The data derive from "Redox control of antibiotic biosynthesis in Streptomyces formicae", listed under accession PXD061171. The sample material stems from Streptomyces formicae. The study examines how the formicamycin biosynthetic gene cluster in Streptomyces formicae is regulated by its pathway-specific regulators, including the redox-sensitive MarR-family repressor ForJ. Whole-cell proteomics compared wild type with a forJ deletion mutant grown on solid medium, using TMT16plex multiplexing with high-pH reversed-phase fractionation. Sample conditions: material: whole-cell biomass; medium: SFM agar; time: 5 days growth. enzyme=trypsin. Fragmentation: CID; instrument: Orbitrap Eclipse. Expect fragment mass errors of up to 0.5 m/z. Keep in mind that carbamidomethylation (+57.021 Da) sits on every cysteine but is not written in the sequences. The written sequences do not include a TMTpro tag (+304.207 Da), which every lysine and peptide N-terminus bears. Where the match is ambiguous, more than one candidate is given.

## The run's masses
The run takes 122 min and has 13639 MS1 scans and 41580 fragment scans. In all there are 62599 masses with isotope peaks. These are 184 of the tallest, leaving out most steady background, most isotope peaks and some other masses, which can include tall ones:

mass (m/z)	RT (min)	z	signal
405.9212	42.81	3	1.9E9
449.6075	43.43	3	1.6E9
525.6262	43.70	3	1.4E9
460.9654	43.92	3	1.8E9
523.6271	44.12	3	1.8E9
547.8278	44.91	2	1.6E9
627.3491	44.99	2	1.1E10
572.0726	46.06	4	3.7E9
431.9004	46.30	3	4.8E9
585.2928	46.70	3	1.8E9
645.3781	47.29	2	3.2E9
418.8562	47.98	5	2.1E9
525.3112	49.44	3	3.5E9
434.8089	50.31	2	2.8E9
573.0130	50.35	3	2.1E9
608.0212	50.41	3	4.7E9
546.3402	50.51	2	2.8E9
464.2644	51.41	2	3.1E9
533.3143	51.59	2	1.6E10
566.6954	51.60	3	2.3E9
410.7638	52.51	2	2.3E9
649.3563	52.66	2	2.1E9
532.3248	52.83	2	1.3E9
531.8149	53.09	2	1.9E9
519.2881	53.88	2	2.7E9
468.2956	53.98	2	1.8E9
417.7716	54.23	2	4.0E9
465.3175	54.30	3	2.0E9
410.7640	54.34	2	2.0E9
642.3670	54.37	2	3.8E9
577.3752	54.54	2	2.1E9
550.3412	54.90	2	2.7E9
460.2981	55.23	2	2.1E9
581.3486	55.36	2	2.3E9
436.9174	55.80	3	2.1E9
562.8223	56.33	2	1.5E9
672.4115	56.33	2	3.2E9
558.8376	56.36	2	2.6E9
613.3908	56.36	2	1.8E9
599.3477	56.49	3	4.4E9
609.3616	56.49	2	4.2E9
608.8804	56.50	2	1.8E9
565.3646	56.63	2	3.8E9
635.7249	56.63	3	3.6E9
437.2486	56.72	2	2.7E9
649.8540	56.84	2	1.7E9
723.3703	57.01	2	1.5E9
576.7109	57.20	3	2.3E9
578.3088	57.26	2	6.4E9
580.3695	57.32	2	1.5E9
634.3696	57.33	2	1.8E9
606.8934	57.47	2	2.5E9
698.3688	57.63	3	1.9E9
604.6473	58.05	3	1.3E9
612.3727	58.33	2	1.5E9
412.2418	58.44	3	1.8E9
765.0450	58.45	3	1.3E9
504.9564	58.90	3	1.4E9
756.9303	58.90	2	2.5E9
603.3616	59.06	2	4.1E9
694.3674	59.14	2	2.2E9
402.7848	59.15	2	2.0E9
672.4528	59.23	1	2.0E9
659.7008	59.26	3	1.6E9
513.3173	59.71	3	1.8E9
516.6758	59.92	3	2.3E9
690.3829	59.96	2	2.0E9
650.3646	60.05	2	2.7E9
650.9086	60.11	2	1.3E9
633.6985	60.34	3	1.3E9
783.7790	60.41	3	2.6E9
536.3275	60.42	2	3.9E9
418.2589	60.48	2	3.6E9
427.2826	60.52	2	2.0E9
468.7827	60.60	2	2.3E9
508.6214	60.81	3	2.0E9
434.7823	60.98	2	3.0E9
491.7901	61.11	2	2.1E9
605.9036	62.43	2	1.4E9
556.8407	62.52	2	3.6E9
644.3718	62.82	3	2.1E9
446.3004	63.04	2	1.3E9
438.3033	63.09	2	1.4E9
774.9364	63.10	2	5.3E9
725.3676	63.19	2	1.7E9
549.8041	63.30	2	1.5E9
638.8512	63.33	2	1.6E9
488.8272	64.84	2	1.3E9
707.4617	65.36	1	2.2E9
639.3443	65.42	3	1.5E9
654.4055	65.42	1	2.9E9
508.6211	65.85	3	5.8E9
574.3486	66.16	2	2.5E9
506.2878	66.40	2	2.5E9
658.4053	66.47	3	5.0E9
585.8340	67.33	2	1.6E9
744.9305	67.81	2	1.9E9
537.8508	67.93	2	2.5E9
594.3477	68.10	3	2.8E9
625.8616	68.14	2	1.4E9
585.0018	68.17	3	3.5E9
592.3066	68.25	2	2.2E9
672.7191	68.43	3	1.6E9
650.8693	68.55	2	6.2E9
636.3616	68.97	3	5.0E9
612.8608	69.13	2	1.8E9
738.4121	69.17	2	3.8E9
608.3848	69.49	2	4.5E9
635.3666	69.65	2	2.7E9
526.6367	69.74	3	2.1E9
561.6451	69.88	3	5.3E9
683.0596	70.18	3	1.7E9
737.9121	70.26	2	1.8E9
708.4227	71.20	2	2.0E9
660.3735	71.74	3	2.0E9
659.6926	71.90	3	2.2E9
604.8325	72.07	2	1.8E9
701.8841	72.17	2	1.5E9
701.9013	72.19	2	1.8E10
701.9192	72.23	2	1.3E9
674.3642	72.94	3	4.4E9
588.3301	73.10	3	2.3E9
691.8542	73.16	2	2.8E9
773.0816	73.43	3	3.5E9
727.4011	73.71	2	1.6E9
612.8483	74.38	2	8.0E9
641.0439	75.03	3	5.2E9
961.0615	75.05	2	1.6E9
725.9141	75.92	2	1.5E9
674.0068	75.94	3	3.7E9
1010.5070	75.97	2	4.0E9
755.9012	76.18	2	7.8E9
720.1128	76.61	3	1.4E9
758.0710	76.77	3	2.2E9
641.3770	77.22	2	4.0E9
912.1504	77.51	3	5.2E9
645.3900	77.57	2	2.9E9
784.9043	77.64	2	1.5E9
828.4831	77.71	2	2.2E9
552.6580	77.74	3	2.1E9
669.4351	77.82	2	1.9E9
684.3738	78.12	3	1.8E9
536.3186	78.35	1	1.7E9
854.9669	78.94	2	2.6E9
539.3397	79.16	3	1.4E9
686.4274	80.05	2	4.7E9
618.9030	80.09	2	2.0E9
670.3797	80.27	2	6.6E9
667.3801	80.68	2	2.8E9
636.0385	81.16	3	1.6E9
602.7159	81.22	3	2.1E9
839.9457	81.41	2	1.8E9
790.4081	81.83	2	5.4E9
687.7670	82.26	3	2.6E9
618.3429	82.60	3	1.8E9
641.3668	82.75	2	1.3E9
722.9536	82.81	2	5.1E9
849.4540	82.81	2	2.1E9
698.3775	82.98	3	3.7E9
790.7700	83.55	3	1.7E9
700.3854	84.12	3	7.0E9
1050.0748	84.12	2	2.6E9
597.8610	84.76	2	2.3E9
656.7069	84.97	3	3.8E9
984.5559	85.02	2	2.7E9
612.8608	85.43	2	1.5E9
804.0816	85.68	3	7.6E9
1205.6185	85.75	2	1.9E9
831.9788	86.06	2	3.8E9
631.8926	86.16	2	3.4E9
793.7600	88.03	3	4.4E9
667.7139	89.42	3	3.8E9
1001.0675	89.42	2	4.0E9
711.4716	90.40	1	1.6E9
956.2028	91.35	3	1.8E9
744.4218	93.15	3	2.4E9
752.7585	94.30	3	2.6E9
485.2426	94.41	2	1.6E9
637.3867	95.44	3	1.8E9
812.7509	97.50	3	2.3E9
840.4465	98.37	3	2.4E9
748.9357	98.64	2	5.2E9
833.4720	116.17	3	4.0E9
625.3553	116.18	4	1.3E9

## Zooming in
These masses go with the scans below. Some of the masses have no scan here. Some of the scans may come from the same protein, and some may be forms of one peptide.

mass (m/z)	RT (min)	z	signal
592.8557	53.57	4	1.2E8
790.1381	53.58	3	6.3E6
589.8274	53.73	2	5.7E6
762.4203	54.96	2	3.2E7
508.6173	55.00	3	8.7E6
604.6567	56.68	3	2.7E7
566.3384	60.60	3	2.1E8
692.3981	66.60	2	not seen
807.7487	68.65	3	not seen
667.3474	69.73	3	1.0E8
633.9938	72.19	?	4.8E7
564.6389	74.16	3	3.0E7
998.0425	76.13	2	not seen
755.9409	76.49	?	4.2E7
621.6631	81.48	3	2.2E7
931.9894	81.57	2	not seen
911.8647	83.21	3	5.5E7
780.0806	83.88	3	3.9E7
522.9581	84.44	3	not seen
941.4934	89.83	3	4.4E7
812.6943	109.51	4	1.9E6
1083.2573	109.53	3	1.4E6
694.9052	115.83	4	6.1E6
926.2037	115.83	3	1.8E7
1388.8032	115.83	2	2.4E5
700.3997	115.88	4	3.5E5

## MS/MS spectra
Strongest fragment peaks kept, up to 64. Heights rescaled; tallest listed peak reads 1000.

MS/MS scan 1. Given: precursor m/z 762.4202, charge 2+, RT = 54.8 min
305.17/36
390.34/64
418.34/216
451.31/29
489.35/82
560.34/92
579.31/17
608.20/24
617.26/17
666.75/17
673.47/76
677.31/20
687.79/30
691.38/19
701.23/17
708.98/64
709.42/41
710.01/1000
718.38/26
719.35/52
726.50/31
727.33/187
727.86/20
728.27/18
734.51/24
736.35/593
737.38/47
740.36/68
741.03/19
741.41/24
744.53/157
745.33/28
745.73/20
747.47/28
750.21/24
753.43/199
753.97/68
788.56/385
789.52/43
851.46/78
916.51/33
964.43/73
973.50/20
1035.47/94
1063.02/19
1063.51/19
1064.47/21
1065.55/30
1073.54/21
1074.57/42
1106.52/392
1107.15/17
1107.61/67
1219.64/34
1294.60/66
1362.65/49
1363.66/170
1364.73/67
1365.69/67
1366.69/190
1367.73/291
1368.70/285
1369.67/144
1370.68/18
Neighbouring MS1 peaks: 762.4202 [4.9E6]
First choice: IAAIDQGTTSSR (confidence 99%)
Protein: Glycerol kinase (glpK, A0A291Q433)
Peak identities: 736.35 y7, 851.46 y8, 964.43 y9, 1035.47 y10, 1106.52 y11, 418.34 b1, 489.35 b2, 560.34 b3, 673.47 b4, 788.56 b5, 916.51 b6, 973.50 b7, 1074.57 b8, 718.38 y7-H2O, 719.35 y7-NH3, 390.34 a1, 753.43 prec-H2O 2+, 737.38 y7 isotope, 789.52 b5 isotope

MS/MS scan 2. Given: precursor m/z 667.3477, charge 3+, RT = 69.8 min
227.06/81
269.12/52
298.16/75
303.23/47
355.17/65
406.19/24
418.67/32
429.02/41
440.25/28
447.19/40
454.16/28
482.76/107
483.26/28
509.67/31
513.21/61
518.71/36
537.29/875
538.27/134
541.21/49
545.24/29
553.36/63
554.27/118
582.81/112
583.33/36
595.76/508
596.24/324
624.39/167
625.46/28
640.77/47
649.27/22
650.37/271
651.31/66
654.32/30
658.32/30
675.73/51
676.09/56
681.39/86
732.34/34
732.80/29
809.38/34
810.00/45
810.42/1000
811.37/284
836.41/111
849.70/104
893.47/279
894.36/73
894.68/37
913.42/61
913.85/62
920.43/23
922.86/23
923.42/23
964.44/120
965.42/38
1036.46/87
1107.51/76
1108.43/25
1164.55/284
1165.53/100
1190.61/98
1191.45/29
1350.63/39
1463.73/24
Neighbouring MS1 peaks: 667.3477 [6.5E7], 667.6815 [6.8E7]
First choice: TFAGEPEAGWLPHQR (confidence 99%)
Protein: Exoenzymes regulatory protein AepA in lipid-linked oligosaccharide synthesis cluster (KY5_0439c, A0A291Q1R6)
Peak identities: 303.23 y2, 440.25 y3, 537.29 y4, 269.12 y4 2+, 650.37 y5, 836.41 y6, 893.47 y7, 447.19 y7 2+, 964.44 y8, 482.76 y8 2+, 1190.61 y10, 595.76 y10 2+, 406.19 b1, 553.36 b2, 624.39 b3, 681.39 b4, 810.42 b5, 1036.46 b7, 518.71 b7 2+, 1107.51 b8, 554.27 b8 2+, 1164.55 b9, 582.81 b9 2+, 1350.63 b10, 675.73 b10 2+, 1463.73 b11, 732.34 b11 2+, 849.70 b13 2+, 913.42 b14 2+, 545.24 b8-H2O 2+, 538.27 y4 isotope, 625.46 b3 isotope, 811.37 b5 isotope, 894.36 y7 isotope, 965.42 y8 isotope, 1108.43 b8 isotope, 1165.53 b9 isotope, 1191.45 y10 isotope

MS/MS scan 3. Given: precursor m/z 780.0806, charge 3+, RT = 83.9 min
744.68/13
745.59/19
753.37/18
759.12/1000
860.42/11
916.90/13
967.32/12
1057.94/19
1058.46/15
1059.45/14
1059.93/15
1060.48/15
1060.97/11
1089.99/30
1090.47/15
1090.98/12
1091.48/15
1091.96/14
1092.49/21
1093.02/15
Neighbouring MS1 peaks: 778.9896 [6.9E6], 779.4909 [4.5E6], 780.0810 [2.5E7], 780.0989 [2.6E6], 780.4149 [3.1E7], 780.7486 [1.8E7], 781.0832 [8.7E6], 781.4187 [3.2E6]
First choice: TPFREEVWQQLIQGM[Oxidation]R (confidence 60%)
Protein: Glucose-6-phosphate 1-dehydrogenase (zwf, A0ABY3WP39), if the peptide is right
Peak identities: none made

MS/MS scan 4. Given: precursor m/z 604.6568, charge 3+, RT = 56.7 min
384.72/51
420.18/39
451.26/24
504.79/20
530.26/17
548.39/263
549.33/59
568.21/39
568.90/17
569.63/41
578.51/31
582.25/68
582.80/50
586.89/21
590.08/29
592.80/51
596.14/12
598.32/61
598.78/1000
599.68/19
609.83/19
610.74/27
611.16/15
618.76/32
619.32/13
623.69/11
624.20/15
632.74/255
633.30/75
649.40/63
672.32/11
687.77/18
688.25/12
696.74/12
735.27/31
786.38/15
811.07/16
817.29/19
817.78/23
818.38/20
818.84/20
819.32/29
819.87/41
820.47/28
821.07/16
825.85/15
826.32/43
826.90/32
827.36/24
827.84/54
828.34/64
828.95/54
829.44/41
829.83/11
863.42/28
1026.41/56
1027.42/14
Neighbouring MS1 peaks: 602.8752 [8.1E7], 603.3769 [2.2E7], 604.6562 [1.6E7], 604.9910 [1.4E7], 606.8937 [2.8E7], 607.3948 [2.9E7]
First choice: DWEQYHTPK (confidence 99%)
Protein: Nucleotide pyrophosphohydrolase (KY5_6095, A0A291QI42)
Peak identities: 451.26 y1, 548.39 y2, 649.40 y3, 420.18 b1, 735.27 b3, 863.42 b4, 1026.41 b5, 582.25 b6 2+, 632.74 b7 2+, 598.78 prec-H2O 3+, 549.33 y2 isotope, 1027.42 b5 isotope

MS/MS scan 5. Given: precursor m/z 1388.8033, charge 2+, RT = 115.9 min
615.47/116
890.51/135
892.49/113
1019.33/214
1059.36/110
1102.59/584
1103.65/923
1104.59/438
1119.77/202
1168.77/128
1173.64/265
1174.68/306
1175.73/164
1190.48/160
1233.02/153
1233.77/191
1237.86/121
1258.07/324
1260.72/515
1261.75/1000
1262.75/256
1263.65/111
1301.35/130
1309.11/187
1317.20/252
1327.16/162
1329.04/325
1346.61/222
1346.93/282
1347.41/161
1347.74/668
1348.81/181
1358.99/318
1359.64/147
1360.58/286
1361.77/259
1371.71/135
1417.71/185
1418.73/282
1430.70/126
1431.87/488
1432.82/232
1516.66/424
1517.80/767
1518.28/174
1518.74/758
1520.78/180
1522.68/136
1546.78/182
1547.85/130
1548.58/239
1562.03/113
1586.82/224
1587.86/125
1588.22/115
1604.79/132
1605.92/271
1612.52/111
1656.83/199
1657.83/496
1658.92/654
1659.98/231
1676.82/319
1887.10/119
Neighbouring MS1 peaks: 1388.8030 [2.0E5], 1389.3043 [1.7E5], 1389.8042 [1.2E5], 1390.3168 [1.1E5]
First choice: IPVFEEVLDAVSAPLQAEIK (confidence 90%)
Protein: Glycerophosphoryl diester phosphodiesterase (KY5_0934, A0A291Q2W4)
Peak identities: 892.49 y5, 1102.59 y7, 1173.64 y8, 1260.72 y9, 1359.64 y10, 1430.70 y11, 1658.92 y13, 1887.10 y15, 890.51 b5, 1346.61 b9, 1417.71 b10, 1656.83 b13-H2O, 1659.98 y13 isotope

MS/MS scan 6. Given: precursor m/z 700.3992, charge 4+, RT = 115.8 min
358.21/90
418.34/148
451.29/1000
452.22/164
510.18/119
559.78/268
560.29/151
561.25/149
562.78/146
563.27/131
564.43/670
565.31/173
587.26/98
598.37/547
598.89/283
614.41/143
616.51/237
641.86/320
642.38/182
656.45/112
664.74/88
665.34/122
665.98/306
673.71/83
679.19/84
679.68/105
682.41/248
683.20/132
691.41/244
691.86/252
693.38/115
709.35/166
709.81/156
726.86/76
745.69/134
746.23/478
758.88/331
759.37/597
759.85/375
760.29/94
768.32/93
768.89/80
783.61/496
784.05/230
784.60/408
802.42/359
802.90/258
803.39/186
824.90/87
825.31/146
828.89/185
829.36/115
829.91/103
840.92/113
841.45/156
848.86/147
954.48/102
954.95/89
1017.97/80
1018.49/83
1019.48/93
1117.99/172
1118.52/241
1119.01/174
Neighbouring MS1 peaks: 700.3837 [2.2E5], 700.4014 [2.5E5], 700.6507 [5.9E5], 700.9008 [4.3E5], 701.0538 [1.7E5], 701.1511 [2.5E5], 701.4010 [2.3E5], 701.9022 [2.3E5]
First choice: IPVFEEVLDAVSAPLQAEIK, carrying a sodium ion in place of a proton (+21.982 Da) at an undetermined site (confidence 90%)
Protein: Glycerophosphoryl diester phosphodiesterase (KY5_0934, A0A291Q2W4)
Peak identities: 451.29 y1, 564.43 y2, 598.37 y8 2+, 641.86 y9 2+, 691.41 y10 2+, 726.86 y11 2+, 840.92 y13 2+, 954.95 y15 2+, 418.34 b1, 614.41 b3, 709.35 b10 2+, 759.37 b11 2+, 802.42 b12 2+, 1019.48 b6 or y16 2+, 1118.52 b7 or b18 2+, 452.22 y1 isotope, 565.31 y2 isotope

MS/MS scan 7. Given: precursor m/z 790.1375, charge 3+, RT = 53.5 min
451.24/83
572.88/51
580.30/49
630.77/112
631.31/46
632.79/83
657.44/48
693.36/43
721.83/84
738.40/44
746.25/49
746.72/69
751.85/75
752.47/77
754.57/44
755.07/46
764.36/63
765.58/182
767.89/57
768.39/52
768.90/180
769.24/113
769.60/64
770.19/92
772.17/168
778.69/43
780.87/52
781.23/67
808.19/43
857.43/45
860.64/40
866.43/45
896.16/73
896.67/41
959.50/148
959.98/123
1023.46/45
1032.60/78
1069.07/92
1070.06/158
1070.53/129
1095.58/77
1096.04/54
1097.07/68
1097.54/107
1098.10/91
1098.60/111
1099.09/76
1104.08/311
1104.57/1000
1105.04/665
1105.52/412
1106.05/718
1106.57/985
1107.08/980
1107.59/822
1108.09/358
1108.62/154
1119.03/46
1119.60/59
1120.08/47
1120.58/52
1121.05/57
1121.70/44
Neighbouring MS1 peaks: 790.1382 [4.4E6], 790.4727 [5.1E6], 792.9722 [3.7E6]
First choice: KELERPNEAIEK (confidence 90%)
Protein: Deacetylase (Secreted protein) (KY5_6402c, A0A291QHY7)
Peak identities: 451.24 y1, 580.30 y2, 693.36 y3, 764.36 y4, 1104.57 y7, 630.77 y8 2+, 751.85 y10 2+, 866.43 b2, 632.79 b5 2+, 738.40 b7 2+, 959.50 b11 2+

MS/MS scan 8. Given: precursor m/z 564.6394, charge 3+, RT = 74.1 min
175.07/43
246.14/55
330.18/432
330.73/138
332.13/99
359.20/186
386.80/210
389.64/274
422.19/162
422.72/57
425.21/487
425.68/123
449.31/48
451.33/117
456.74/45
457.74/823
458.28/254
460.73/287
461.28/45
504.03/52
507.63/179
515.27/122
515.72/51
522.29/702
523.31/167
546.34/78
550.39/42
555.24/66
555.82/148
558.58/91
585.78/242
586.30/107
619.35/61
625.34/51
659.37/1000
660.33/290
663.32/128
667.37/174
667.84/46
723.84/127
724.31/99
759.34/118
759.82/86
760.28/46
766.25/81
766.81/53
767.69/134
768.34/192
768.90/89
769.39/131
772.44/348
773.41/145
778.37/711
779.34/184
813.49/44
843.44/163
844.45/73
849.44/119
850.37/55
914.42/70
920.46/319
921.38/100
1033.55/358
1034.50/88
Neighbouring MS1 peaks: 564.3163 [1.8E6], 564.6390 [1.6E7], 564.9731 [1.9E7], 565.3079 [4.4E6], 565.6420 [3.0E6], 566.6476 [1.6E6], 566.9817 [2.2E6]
First choice: GSDVDAALHYLAR (confidence 99%)
Protein: Replication-associated recombination protein A (KY5_1289c, A0A291Q480)
Peak identities: 175.07 y1, 246.14 y2, 359.20 y3, 522.29 y4, 659.37 y5, 330.18 y5 2+, 772.44 y6, 386.80 y6 2+, 843.44 y7, 422.19 y7 2+, 914.42 y8, 457.74 y8 2+, 515.27 y9 2+, 449.31 b2, 663.32 b4, 778.37 b5, 849.44 b6, 425.21 b6 2+, 920.46 b7, 460.73 b7 2+, 1033.55 b8, 585.78 b9 2+, 667.37 b10 2+, 723.84 b11 2+, 759.34 b12 2+, 555.82 y10-H2O 2+, 546.34 b3-H2O, 558.58 prec-H2O 3+, 523.31 y4 isotope, 660.33 y5 isotope, 773.41 y6 isotope, 779.34 b5 isotope, 844.45 y7 isotope, 850.37 b6 isotope, 921.38 b7 isotope, 1034.50 b8 isotope

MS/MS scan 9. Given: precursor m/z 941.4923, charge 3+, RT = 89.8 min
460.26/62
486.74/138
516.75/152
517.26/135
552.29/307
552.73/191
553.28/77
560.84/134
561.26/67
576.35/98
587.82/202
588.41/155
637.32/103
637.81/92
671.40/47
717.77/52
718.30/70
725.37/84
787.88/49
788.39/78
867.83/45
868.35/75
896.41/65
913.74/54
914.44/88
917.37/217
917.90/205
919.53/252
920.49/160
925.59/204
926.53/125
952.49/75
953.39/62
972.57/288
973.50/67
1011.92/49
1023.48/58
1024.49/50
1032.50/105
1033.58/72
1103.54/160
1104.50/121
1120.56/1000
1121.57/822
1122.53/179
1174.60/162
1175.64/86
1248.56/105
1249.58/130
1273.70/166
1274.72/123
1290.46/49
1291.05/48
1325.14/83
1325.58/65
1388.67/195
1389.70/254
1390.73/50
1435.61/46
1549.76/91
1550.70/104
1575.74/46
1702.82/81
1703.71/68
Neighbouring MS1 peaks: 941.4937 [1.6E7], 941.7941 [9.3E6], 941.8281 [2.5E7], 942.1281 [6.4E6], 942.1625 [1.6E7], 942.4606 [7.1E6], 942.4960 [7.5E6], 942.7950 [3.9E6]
First choice: SIALDDIAAVDWQPAGGLENGHLR (confidence 99%)
Protein: Tat pathway signal sequence domain protein (KY5_2926, A0A291Q935)
Peak identities: 725.37 y6, 1023.48 y10, 1120.56 y11, 560.84 y11 2+, 1248.56 y12, 718.30 y13 2+, 1549.76 y14, 896.41 y17 2+, 576.35 b3, 919.53 b6, 460.26 b6 2+, 1032.50 b7, 516.75 b7 2+, 1103.54 b8, 552.29 b8 2+, 1174.60 b9, 587.82 b9 2+, 1273.70 b10, 637.32 b10 2+, 1388.67 b11, 788.39 b12 2+, 1702.82 b13, 1325.14 b23 2+, 671.40 b4-H2O, 920.49 b6 isotope, 1033.58 b7 isotope, 1104.50 b8 isotope, 1121.57 y11 isotope, 1175.64 b9 isotope, 1274.72 b10 isotope, 1550.70 y14 isotope, 1703.71 b13 isotope

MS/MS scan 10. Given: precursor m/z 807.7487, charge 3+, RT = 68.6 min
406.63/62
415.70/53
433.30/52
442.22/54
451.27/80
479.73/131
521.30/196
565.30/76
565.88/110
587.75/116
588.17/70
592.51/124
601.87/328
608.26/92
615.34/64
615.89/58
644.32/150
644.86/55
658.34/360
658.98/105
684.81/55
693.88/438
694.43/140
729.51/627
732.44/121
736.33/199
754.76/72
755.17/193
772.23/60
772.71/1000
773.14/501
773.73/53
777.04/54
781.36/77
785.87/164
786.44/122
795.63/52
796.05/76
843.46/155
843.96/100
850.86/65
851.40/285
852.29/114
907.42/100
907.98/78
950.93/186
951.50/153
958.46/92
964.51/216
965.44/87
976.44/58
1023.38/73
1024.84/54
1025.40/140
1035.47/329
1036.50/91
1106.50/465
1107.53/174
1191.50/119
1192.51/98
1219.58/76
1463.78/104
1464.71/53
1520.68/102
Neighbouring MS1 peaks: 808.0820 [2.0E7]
Compared with scan 1, this peptide measures about 897.40 Da heavier. Recurring here: that scan's y7, y8, y9, y10 and y11.
First choice: TDAHTAGPFIAAIDQGTTSSR (confidence 99%)
Protein: Glycerol kinase (glpK, A0A291Q433)
Peak identities: 608.26 y6, 736.33 y7, 851.40 y8, 964.51 y9, 1035.47 y10, 1106.50 y11, 1219.58 y12, 1463.78 y14, 732.44 y14 2+, 1520.68 y15, 950.93 y19 2+, 521.30 b2, 415.70 b5 2+, 451.27 b6 2+, 958.46 b7, 479.73 b7 2+, 601.87 b9 2+, 658.34 b10 2+, 693.88 b11 2+, 729.51 b12 2+, 785.87 b13 2+, 843.46 b14 2+, 907.42 b15 2+, 433.30 y4-NH3, 684.81 b11-H2O 2+, 777.04 b13-H2O 2+, 852.29 y8 isotope, 965.44 y9 isotope, 1036.50 y10 isotope, 1107.53 y11 isotope, 1464.71 y14 isotope

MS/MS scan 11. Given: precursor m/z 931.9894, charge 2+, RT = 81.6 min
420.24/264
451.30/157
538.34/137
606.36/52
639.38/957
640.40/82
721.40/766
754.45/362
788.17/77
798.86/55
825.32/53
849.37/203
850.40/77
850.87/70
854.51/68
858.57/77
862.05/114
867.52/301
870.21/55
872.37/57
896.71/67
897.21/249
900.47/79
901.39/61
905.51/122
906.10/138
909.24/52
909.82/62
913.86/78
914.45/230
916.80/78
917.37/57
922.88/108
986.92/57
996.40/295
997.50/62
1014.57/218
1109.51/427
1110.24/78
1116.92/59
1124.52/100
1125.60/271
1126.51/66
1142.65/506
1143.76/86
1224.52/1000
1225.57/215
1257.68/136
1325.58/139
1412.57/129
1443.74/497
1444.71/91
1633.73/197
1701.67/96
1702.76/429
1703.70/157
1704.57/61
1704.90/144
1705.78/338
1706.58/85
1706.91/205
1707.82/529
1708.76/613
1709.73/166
First choice: DWDQFIDTSK (confidence 99%)
Protein: N-Acetyl-D-glucosamine ABC transport system, sugar-binding protein (KY5_5558c, A0A291QGC8)
Peak identities: 451.30 y1, 538.34 y2, 639.38 y3, 754.45 y4, 867.52 y5, 1014.57 y6, 1142.65 y7, 1257.68 y8, 1443.74 y9, 420.24 b1, 606.36 b2, 721.40 b3, 849.37 b4, 996.40 b5, 1109.51 b6, 1224.52 b7, 1325.58 b8, 1412.57 b9, 1125.60 y7-NH3, 922.88 prec-H2O 2+, 640.40 y3 isotope, 1126.51 y7-NH3 isotope, 1143.76 y7 isotope, 1225.57 b7 isotope, 1444.71 y9 isotope

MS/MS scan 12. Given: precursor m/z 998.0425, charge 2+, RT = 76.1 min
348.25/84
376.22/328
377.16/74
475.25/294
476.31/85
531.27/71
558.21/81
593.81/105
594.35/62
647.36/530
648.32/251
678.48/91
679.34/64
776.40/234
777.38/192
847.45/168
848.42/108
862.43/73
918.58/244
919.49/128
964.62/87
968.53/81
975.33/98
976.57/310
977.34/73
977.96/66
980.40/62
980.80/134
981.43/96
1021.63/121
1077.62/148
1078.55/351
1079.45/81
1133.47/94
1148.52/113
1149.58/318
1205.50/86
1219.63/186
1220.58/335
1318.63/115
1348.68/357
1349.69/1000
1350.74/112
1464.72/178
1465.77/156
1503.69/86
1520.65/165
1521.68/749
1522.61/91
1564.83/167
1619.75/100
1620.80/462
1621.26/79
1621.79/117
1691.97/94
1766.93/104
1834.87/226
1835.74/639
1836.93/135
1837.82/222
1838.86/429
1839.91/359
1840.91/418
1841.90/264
First choice: AVGDEAAGGTALFVGTVR (confidence 99%)
Protein: Molybdopterin synthase catalytic subunit 1 (KY5_5322, A0A291QEW2)
Peak identities: 531.27 y5, 678.48 y6, 862.43 y8, 1077.62 y11, 1148.52 y12, 1219.63 y13, 1348.68 y14, 1520.65 y16, 1619.75 y17, 376.22 b1, 475.25 b2, 647.36 b4, 776.40 b5, 847.45 b6, 918.58 b7, 975.33 b8, 1133.47 b10, 1464.72 b13, 1620.80 b15, 1503.69 y16-NH3, 348.25 a1, 377.16 b1 isotope, 476.31 b2 isotope, 648.32 b4 isotope, 848.42 b6 isotope, 919.49 b7 isotope, 1465.77 b13 isotope

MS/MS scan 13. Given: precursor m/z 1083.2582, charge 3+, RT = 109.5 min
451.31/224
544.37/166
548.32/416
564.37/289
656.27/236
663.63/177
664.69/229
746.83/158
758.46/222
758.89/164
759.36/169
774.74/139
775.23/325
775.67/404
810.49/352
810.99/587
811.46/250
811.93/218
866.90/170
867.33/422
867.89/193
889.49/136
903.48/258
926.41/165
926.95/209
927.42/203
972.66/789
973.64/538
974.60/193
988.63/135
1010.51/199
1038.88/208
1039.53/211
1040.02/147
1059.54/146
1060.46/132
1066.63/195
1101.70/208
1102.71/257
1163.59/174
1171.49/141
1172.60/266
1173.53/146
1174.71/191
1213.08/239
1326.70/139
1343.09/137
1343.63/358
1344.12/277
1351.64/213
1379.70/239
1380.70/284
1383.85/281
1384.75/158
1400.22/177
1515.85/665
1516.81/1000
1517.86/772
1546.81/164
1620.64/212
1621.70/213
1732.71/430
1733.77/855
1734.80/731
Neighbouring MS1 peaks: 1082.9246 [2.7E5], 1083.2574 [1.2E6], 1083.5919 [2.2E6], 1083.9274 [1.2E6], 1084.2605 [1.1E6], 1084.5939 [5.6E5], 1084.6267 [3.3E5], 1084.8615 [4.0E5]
First choice: DGSFDLACSAYGALPFVAEPVLVLK (confidence 90%)
Protein: SAM-dependent methyltransferase (KY5_1953, A0A291Q5F5)
Peak identities: 451.31 y1, 564.37 y2, 972.66 y6, 1101.70 y7, 1172.60 y8, 1515.85 y11, 1039.53 y17 2+, 1010.51 b7, 775.23 b12 2+, 810.49 b13 2+, 1732.71 b14, 867.33 b14 2+, 758.46 y4-H2O or y11 2+, 1343.09 b23 2+ or y22 2+, 973.64 y6 isotope, 1173.53 y8 isotope

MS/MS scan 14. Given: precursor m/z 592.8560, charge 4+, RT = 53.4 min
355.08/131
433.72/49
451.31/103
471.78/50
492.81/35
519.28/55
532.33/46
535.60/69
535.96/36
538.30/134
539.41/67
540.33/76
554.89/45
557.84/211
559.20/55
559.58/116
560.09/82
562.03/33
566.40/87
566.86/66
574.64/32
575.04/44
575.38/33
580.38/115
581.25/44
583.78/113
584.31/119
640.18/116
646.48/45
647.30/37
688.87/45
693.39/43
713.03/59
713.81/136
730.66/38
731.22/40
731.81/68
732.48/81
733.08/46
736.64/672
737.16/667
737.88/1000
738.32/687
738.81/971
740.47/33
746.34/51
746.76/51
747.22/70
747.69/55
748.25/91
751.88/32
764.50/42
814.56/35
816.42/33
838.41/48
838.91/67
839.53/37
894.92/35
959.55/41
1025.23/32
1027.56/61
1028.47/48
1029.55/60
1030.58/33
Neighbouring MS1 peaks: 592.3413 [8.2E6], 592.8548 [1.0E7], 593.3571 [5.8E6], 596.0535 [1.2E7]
Same neutral mass as scan 7, in a different charge state and at about the same time. Shared peaks include scan 7's b7 2+, y1, y2, y3 and y4.
First choice: KELERPNEAIEK (confidence 99%)
Protein: Deacetylase (Secreted protein) (KY5_6402c, A0A291QHY7)
Peak identities: 451.31 y1, 580.38 y2, 693.39 y3, 764.50 y4, 816.42 y11 2+, 738.32 b7 2+, 559.58 b9 3+, 640.18 b11 3+, 581.25 y2 isotope

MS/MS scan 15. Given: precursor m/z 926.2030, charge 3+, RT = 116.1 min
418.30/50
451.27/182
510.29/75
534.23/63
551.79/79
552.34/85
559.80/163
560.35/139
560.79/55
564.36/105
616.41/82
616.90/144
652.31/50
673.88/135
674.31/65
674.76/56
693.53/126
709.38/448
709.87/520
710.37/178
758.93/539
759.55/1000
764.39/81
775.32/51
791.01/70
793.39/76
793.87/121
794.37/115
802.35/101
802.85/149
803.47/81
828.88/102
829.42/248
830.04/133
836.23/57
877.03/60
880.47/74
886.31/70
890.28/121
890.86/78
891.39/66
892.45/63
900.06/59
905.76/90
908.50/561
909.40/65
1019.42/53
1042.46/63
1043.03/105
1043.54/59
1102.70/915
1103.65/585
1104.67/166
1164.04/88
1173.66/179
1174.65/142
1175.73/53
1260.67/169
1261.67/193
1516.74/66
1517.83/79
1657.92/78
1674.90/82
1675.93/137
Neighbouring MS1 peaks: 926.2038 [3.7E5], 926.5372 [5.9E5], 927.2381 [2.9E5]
Same neutral mass as scan 5, at another charge and at about the same time. The peaks in common include scan 5's y7, y8 and y9.
First choice: IPVFEEVLDAVSAPLQAEIK (confidence 99%)
Protein: Glycerophosphoryl diester phosphodiesterase (KY5_0934, A0A291Q2W4)
Peak identities: 451.27 y1, 564.36 y2, 693.53 y3, 764.39 y4, 1102.70 y7, 552.34 y7 2+, 1173.66 y8, 1260.67 y9, 830.04 y13 2+, 418.30 b1, 1019.42 b6, 510.29 b6 2+, 559.80 b7 2+, 616.41 b8 2+, 673.88 b9 2+, 709.87 b10 2+, 1516.74 b11, 758.93 b11 2+, 802.85 b12 2+, 1674.90 b13, 1043.03 b17 2+, 1164.04 b19 2+, 793.39 b12-H2O 2+, 828.88 b13-H2O 2+, 1103.65 y7 isotope, 1174.65 y8 isotope

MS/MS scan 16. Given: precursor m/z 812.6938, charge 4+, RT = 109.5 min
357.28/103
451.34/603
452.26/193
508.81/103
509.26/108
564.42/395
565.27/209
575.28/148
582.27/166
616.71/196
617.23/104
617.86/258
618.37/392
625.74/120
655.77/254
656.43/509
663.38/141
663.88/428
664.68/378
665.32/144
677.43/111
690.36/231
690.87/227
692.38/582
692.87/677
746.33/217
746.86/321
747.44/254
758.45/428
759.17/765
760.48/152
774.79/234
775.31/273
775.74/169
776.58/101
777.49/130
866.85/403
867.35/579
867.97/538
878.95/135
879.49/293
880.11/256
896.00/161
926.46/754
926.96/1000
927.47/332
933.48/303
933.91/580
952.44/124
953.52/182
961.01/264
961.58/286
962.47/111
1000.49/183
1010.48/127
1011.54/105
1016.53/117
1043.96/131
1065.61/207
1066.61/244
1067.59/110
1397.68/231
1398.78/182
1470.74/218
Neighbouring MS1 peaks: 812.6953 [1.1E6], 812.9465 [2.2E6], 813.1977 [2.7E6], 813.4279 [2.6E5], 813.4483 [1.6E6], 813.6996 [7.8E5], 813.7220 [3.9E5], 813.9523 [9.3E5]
The same neutral mass as scan 13, in a different charge state and at about the same time. The peaks in common include scan 13's b7, b12 2+, b14 2+ and y1.
First choice: DGSFDLACSAYGALPFVAEPVLVLK (confidence 90%)
Protein: SAM-dependent methyltransferase (KY5_1953, A0A291Q5F5)
Peak identities: 451.34 y1, 663.38 y3, 879.49 y14 2+, 961.01 y15 2+, 1010.48 b7, 775.31 b12 2+, 867.35 b14 2+, 564.42 y2 or b3, 758.45 y11 2+ or y4-H2O, 452.26 y1 isotope

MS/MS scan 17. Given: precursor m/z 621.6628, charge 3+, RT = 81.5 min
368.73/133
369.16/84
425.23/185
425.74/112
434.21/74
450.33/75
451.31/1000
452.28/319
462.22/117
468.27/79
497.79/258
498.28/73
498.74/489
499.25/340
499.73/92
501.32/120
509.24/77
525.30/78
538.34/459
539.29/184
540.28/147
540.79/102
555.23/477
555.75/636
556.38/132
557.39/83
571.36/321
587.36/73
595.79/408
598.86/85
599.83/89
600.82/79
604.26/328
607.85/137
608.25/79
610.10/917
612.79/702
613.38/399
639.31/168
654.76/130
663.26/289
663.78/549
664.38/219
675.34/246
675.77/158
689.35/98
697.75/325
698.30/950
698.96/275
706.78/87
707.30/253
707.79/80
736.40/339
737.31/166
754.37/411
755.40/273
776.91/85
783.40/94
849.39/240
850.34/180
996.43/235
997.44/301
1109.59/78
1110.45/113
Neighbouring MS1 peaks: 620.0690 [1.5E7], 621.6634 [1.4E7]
The same neutral mass as scan 11, in a different charge state and at about the same time. Recurring here: scan 11's b4, b5, b6, y1, y2, y3 and y4.
First choice: DWDQFIDTSK (confidence 99%)
Protein: N-Acetyl-D-glucosamine ABC transport system, sugar-binding protein (KY5_5558c, A0A291QGC8)
Peak identities: 451.31 y1, 538.34 y2, 639.31 y3, 754.37 y4, 849.39 b4, 996.43 b5, 498.74 b5 2+, 1109.59 b6, 555.75 b6 2+, 612.79 b7 2+, 663.78 b8 2+, 707.30 b9 2+, 452.28 y1 isotope, 539.29 y2 isotope

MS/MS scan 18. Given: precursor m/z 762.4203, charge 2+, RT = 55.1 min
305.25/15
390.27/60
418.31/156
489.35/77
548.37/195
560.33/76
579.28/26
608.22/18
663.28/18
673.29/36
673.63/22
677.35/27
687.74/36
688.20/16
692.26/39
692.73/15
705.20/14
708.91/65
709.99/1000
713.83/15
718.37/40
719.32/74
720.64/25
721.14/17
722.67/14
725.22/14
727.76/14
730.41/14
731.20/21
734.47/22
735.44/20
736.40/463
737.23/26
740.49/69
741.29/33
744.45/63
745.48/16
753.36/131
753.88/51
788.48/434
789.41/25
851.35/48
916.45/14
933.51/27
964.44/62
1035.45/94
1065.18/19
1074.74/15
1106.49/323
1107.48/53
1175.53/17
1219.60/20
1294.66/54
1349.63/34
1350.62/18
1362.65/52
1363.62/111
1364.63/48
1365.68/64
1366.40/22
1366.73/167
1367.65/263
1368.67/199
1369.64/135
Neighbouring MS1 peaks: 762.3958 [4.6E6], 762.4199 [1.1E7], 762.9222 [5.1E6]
Same precursor as scan 1 and at about the same time. The peaks in common include that scan's b2, b3, b5, y7, y8, y9, y10 and y11.
First choice: IAAIDQGTTSSR (confidence 99%)
Protein: Glycerol kinase (glpK, A0A291Q433)
Peak identities: 736.40 y7, 851.35 y8, 964.44 y9, 1035.45 y10, 1106.49 y11, 418.31 b1, 489.35 b2, 560.33 b3, 788.48 b5, 1349.63 b11, 718.37 y7-H2O, 719.32 y7-NH3, 390.27 a1, 753.36 prec-H2O 2+, 737.23 y7 isotope, 789.41 b5 isotope, 1107.48 y11 isotope, 1350.62 b11 isotope

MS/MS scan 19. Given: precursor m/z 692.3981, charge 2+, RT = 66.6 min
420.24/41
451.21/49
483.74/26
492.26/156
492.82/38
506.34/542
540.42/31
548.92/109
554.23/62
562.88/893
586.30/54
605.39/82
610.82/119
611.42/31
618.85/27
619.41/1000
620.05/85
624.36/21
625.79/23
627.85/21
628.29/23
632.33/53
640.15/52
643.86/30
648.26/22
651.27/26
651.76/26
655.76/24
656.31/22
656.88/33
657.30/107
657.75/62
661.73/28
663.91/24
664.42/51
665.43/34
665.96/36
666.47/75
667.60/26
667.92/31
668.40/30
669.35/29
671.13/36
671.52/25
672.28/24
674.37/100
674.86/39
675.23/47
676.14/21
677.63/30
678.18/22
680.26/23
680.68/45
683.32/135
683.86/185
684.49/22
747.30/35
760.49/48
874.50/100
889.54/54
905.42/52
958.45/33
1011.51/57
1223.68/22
First choice: DVIQNHLLQ (confidence 95%)
Protein: Glucose-6-phosphate 1-dehydrogenase (zwf, A0ABY3WP39)
Peak identities: 624.36 y5, 420.24 b1, 632.33 b3, 760.49 b4, 874.50 b5, 1011.51 b6, 506.34 b6 2+, 562.88 b7 2+, 619.41 b8 2+, 492.26 y4-H2O, 683.32 prec-H2O 2+

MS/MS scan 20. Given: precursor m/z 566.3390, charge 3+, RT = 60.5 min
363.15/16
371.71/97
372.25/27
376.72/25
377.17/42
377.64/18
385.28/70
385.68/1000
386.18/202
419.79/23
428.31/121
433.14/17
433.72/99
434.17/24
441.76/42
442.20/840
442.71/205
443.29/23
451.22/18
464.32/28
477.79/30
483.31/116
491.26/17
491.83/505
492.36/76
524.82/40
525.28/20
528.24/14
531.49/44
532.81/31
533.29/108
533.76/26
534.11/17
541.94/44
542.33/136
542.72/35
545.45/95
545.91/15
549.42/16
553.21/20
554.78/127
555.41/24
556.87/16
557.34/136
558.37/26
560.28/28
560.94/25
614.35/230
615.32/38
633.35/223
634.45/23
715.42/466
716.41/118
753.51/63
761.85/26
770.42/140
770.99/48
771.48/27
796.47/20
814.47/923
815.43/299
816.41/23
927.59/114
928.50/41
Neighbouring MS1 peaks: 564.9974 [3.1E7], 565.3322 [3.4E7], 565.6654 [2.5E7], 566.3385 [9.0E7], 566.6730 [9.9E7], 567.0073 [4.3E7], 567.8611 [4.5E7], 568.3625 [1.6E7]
First choice: LTNHIVTGPTAIR (confidence 99%)
Protein: 2-hydroxyhepta-2,4-diene-1,7-dioate isomerase (KY5_2588c, A0A291Q7V5)
Peak identities: 557.34 y5, 614.35 y6, 715.42 y7, 814.47 y8, 927.59 y9, 464.32 y9 2+, 532.81 y10 2+, 633.35 b3, 770.42 b4, 385.68 b4 2+, 442.20 b5 2+, 491.83 b6 2+, 542.33 b7 2+, 558.37 y5 isotope, 634.45 b3 isotope, 716.41 y7 isotope, 815.43 y8 isotope, 928.50 y9 isotope

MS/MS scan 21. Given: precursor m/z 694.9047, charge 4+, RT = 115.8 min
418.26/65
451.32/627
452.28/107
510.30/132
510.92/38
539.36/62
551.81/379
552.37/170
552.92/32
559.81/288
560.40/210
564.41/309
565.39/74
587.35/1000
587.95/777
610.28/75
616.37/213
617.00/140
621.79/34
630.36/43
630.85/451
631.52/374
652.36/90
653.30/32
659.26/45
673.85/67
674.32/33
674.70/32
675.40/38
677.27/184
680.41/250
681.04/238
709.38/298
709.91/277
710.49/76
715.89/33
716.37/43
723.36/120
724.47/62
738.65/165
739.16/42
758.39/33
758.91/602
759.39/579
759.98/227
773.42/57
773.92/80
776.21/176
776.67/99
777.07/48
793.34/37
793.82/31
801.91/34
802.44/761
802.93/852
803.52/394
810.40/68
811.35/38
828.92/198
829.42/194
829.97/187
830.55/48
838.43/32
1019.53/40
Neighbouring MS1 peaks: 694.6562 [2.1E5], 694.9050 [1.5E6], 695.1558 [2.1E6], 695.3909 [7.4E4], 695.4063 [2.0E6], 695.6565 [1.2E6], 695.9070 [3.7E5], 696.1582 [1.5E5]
The same neutral mass as scan 15, at another charge and at about the same time. Shared peaks include that scan's b1, b6, b10 2+, b11 2+, b12 2+, y1 and y2.
First choice: IPVFEEVLDAVSAPLQAEIK (confidence 99%)
Protein: Glycerophosphoryl diester phosphodiesterase (KY5_0934, A0A291Q2W4)
Peak identities: 451.32 y1, 564.41 y2, 551.81 y7 2+, 587.35 y8 2+, 630.85 y9 2+, 680.41 y10 2+, 715.89 y11 2+, 773.92 y12 2+, 418.26 b1, 1019.53 b6, 709.38 b10 2+, 758.91 b11 2+, 802.93 b12 2+, 675.40 y3-H2O, 828.92 b13-H2O 2+, 452.28 y1 isotope, 565.39 y2 isotope

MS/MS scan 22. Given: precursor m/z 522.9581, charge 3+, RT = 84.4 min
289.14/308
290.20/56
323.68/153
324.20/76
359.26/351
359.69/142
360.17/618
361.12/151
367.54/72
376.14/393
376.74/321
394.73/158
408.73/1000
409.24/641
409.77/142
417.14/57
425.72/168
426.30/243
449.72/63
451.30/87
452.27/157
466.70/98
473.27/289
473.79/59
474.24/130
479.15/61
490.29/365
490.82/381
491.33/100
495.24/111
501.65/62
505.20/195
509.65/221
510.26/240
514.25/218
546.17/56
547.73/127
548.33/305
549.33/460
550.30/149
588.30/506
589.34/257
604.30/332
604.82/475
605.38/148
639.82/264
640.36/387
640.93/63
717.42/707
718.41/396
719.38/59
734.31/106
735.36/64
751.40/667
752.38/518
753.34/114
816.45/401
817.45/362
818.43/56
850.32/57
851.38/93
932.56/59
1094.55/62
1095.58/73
First choice: LMPAVYDLANR (confidence 99%)
Protein: Glucose-6-phosphate 1-dehydrogenase (zwf, A0ABY3WP39)
Peak identities: 289.14 y2, 360.17 y3, 473.27 y4, 588.30 y5, 751.40 y6, 376.14 y6 2+, 850.32 y7, 425.72 y7 2+, 510.26 y9 2+, 549.33 b2, 323.68 b3 2+, 717.42 b4, 816.45 b5, 408.73 b5 2+, 490.29 b6 2+, 1094.55 b7, 547.73 b7 2+, 604.82 b8 2+, 639.82 b9 2+, 734.31 y6-NH3, 452.27 y8-H2O 2+, 361.12 y3 isotope, 550.30 b2 isotope, 589.34 y5 isotope, 718.41 b4 isotope, 735.36 y6-NH3 isotope

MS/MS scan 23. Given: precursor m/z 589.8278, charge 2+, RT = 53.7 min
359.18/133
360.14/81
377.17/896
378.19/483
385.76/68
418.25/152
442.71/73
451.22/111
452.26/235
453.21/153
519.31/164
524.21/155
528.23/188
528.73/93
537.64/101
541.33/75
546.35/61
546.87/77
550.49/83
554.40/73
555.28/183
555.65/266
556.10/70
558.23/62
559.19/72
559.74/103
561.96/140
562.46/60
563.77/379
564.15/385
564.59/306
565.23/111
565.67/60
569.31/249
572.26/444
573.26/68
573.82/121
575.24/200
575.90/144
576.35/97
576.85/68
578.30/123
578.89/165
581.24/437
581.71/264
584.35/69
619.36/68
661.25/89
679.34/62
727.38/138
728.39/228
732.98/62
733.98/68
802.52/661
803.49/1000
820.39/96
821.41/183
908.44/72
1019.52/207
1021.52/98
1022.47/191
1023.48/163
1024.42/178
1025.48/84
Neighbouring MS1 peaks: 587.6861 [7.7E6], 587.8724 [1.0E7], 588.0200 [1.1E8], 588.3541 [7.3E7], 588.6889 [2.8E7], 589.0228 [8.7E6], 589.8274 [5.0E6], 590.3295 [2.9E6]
First choice: none found

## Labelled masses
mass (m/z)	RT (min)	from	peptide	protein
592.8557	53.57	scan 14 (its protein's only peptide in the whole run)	KELERPNEAIEK	Deacetylase (Secreted protein) (A0A291QHY7) (rests on one peptide)
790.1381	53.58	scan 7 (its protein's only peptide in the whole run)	KELERPNEAIEK	Deacetylase (Secreted protein) (A0A291QHY7) (rests on one peptide)
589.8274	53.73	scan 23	unknown	-
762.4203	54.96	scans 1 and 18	IAAIDQGTTSSR	glpK
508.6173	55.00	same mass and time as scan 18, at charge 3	IAAIDQGTTSSR	glpK
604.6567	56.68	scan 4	DWEQYHTPK	Nucleotide pyrophosphohydrolase (A0A291QI42)
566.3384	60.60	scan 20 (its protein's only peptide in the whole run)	LTNHIVTGPTAIR	2-hydroxyhepta-2,4-diene-1,7-dioate isomerase (A0A291Q7V5) (rests on one peptide)
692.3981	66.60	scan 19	DVIQNHLLQ	zwf
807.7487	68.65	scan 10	TDAHTAGPFIAAIDQGTTSSR	glpK
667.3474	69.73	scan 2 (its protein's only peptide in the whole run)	TFAGEPEAGWLPHQR	Exoenzymes regulatory protein AepA in lipid-linked oligosaccharide synthesis cluster (A0A291Q1R6) (rests on one peptide)
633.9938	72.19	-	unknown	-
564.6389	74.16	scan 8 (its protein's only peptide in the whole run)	GSDVDAALHYLAR	Replication-associated recombination protein A (A0A291Q480) (rests on one peptide)
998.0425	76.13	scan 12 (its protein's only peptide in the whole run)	AVGDEAAGGTALFVGTVR	Molybdopterin synthase catalytic subunit 1 (A0A291QEW2) (rests on one peptide)
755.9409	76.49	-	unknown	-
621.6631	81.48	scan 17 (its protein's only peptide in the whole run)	DWDQFIDTSK	N-Acetyl-D-glucosamine ABC transport system, sugar-binding protein (A0A291QGC8) (rests on one peptide)
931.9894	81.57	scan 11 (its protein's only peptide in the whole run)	DWDQFIDTSK	N-Acetyl-D-glucosamine ABC transport system, sugar-binding protein (A0A291QGC8) (rests on one peptide)
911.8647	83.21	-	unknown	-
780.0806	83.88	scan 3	TPFREEVWQQLIQGM[Oxidation]R (uncertain)	zwf, if the peptide is right
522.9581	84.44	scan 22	LMPAVYDLANR	zwf
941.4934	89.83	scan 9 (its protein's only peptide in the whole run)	SIALDDIAAVDWQPAGGLENGHLR	Tat pathway signal sequence domain protein (A0A291Q935) (rests on one peptide)
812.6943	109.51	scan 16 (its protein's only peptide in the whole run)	DGSFDLACSAYGALPFVAEPVLVLK	SAM-dependent methyltransferase (A0A291Q5F5) (rests on one peptide)
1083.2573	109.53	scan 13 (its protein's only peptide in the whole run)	DGSFDLACSAYGALPFVAEPVLVLK	SAM-dependent methyltransferase (A0A291Q5F5) (rests on one peptide)
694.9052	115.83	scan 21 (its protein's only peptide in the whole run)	IPVFEEVLDAVSAPLQAEIK	Glycerophosphoryl diester phosphodiesterase (A0A291Q2W4) (rests on one peptide)
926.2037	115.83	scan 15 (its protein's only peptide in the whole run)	IPVFEEVLDAVSAPLQAEIK	Glycerophosphoryl diester phosphodiesterase (A0A291Q2W4) (rests on one peptide)
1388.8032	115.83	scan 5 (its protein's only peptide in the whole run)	IPVFEEVLDAVSAPLQAEIK	Glycerophosphoryl diester phosphodiesterase (A0A291Q2W4) (rests on one peptide)
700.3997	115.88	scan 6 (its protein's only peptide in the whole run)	IPVFEEVLDAVSAPLQAEIK + a sodium ion in place of a proton (+21.982 Da) (site open)	Glycerophosphoryl diester phosphodiesterase (A0A291Q2W4) (rests on one peptide)

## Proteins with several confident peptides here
- Scans 1, 10 and 18: 2 peptides of Glycerol kinase (glpK, A0A291Q433). These scans cover residues 2-22 of its 514 residues.
- Scans 19 and 22: 2 peptides of Glucose-6-phosphate 1-dehydrogenase (zwf, A0ABY3WP39). These scans cover residues 43-53 and 261-269 of its 512 residues. Scan 3 may belong here too.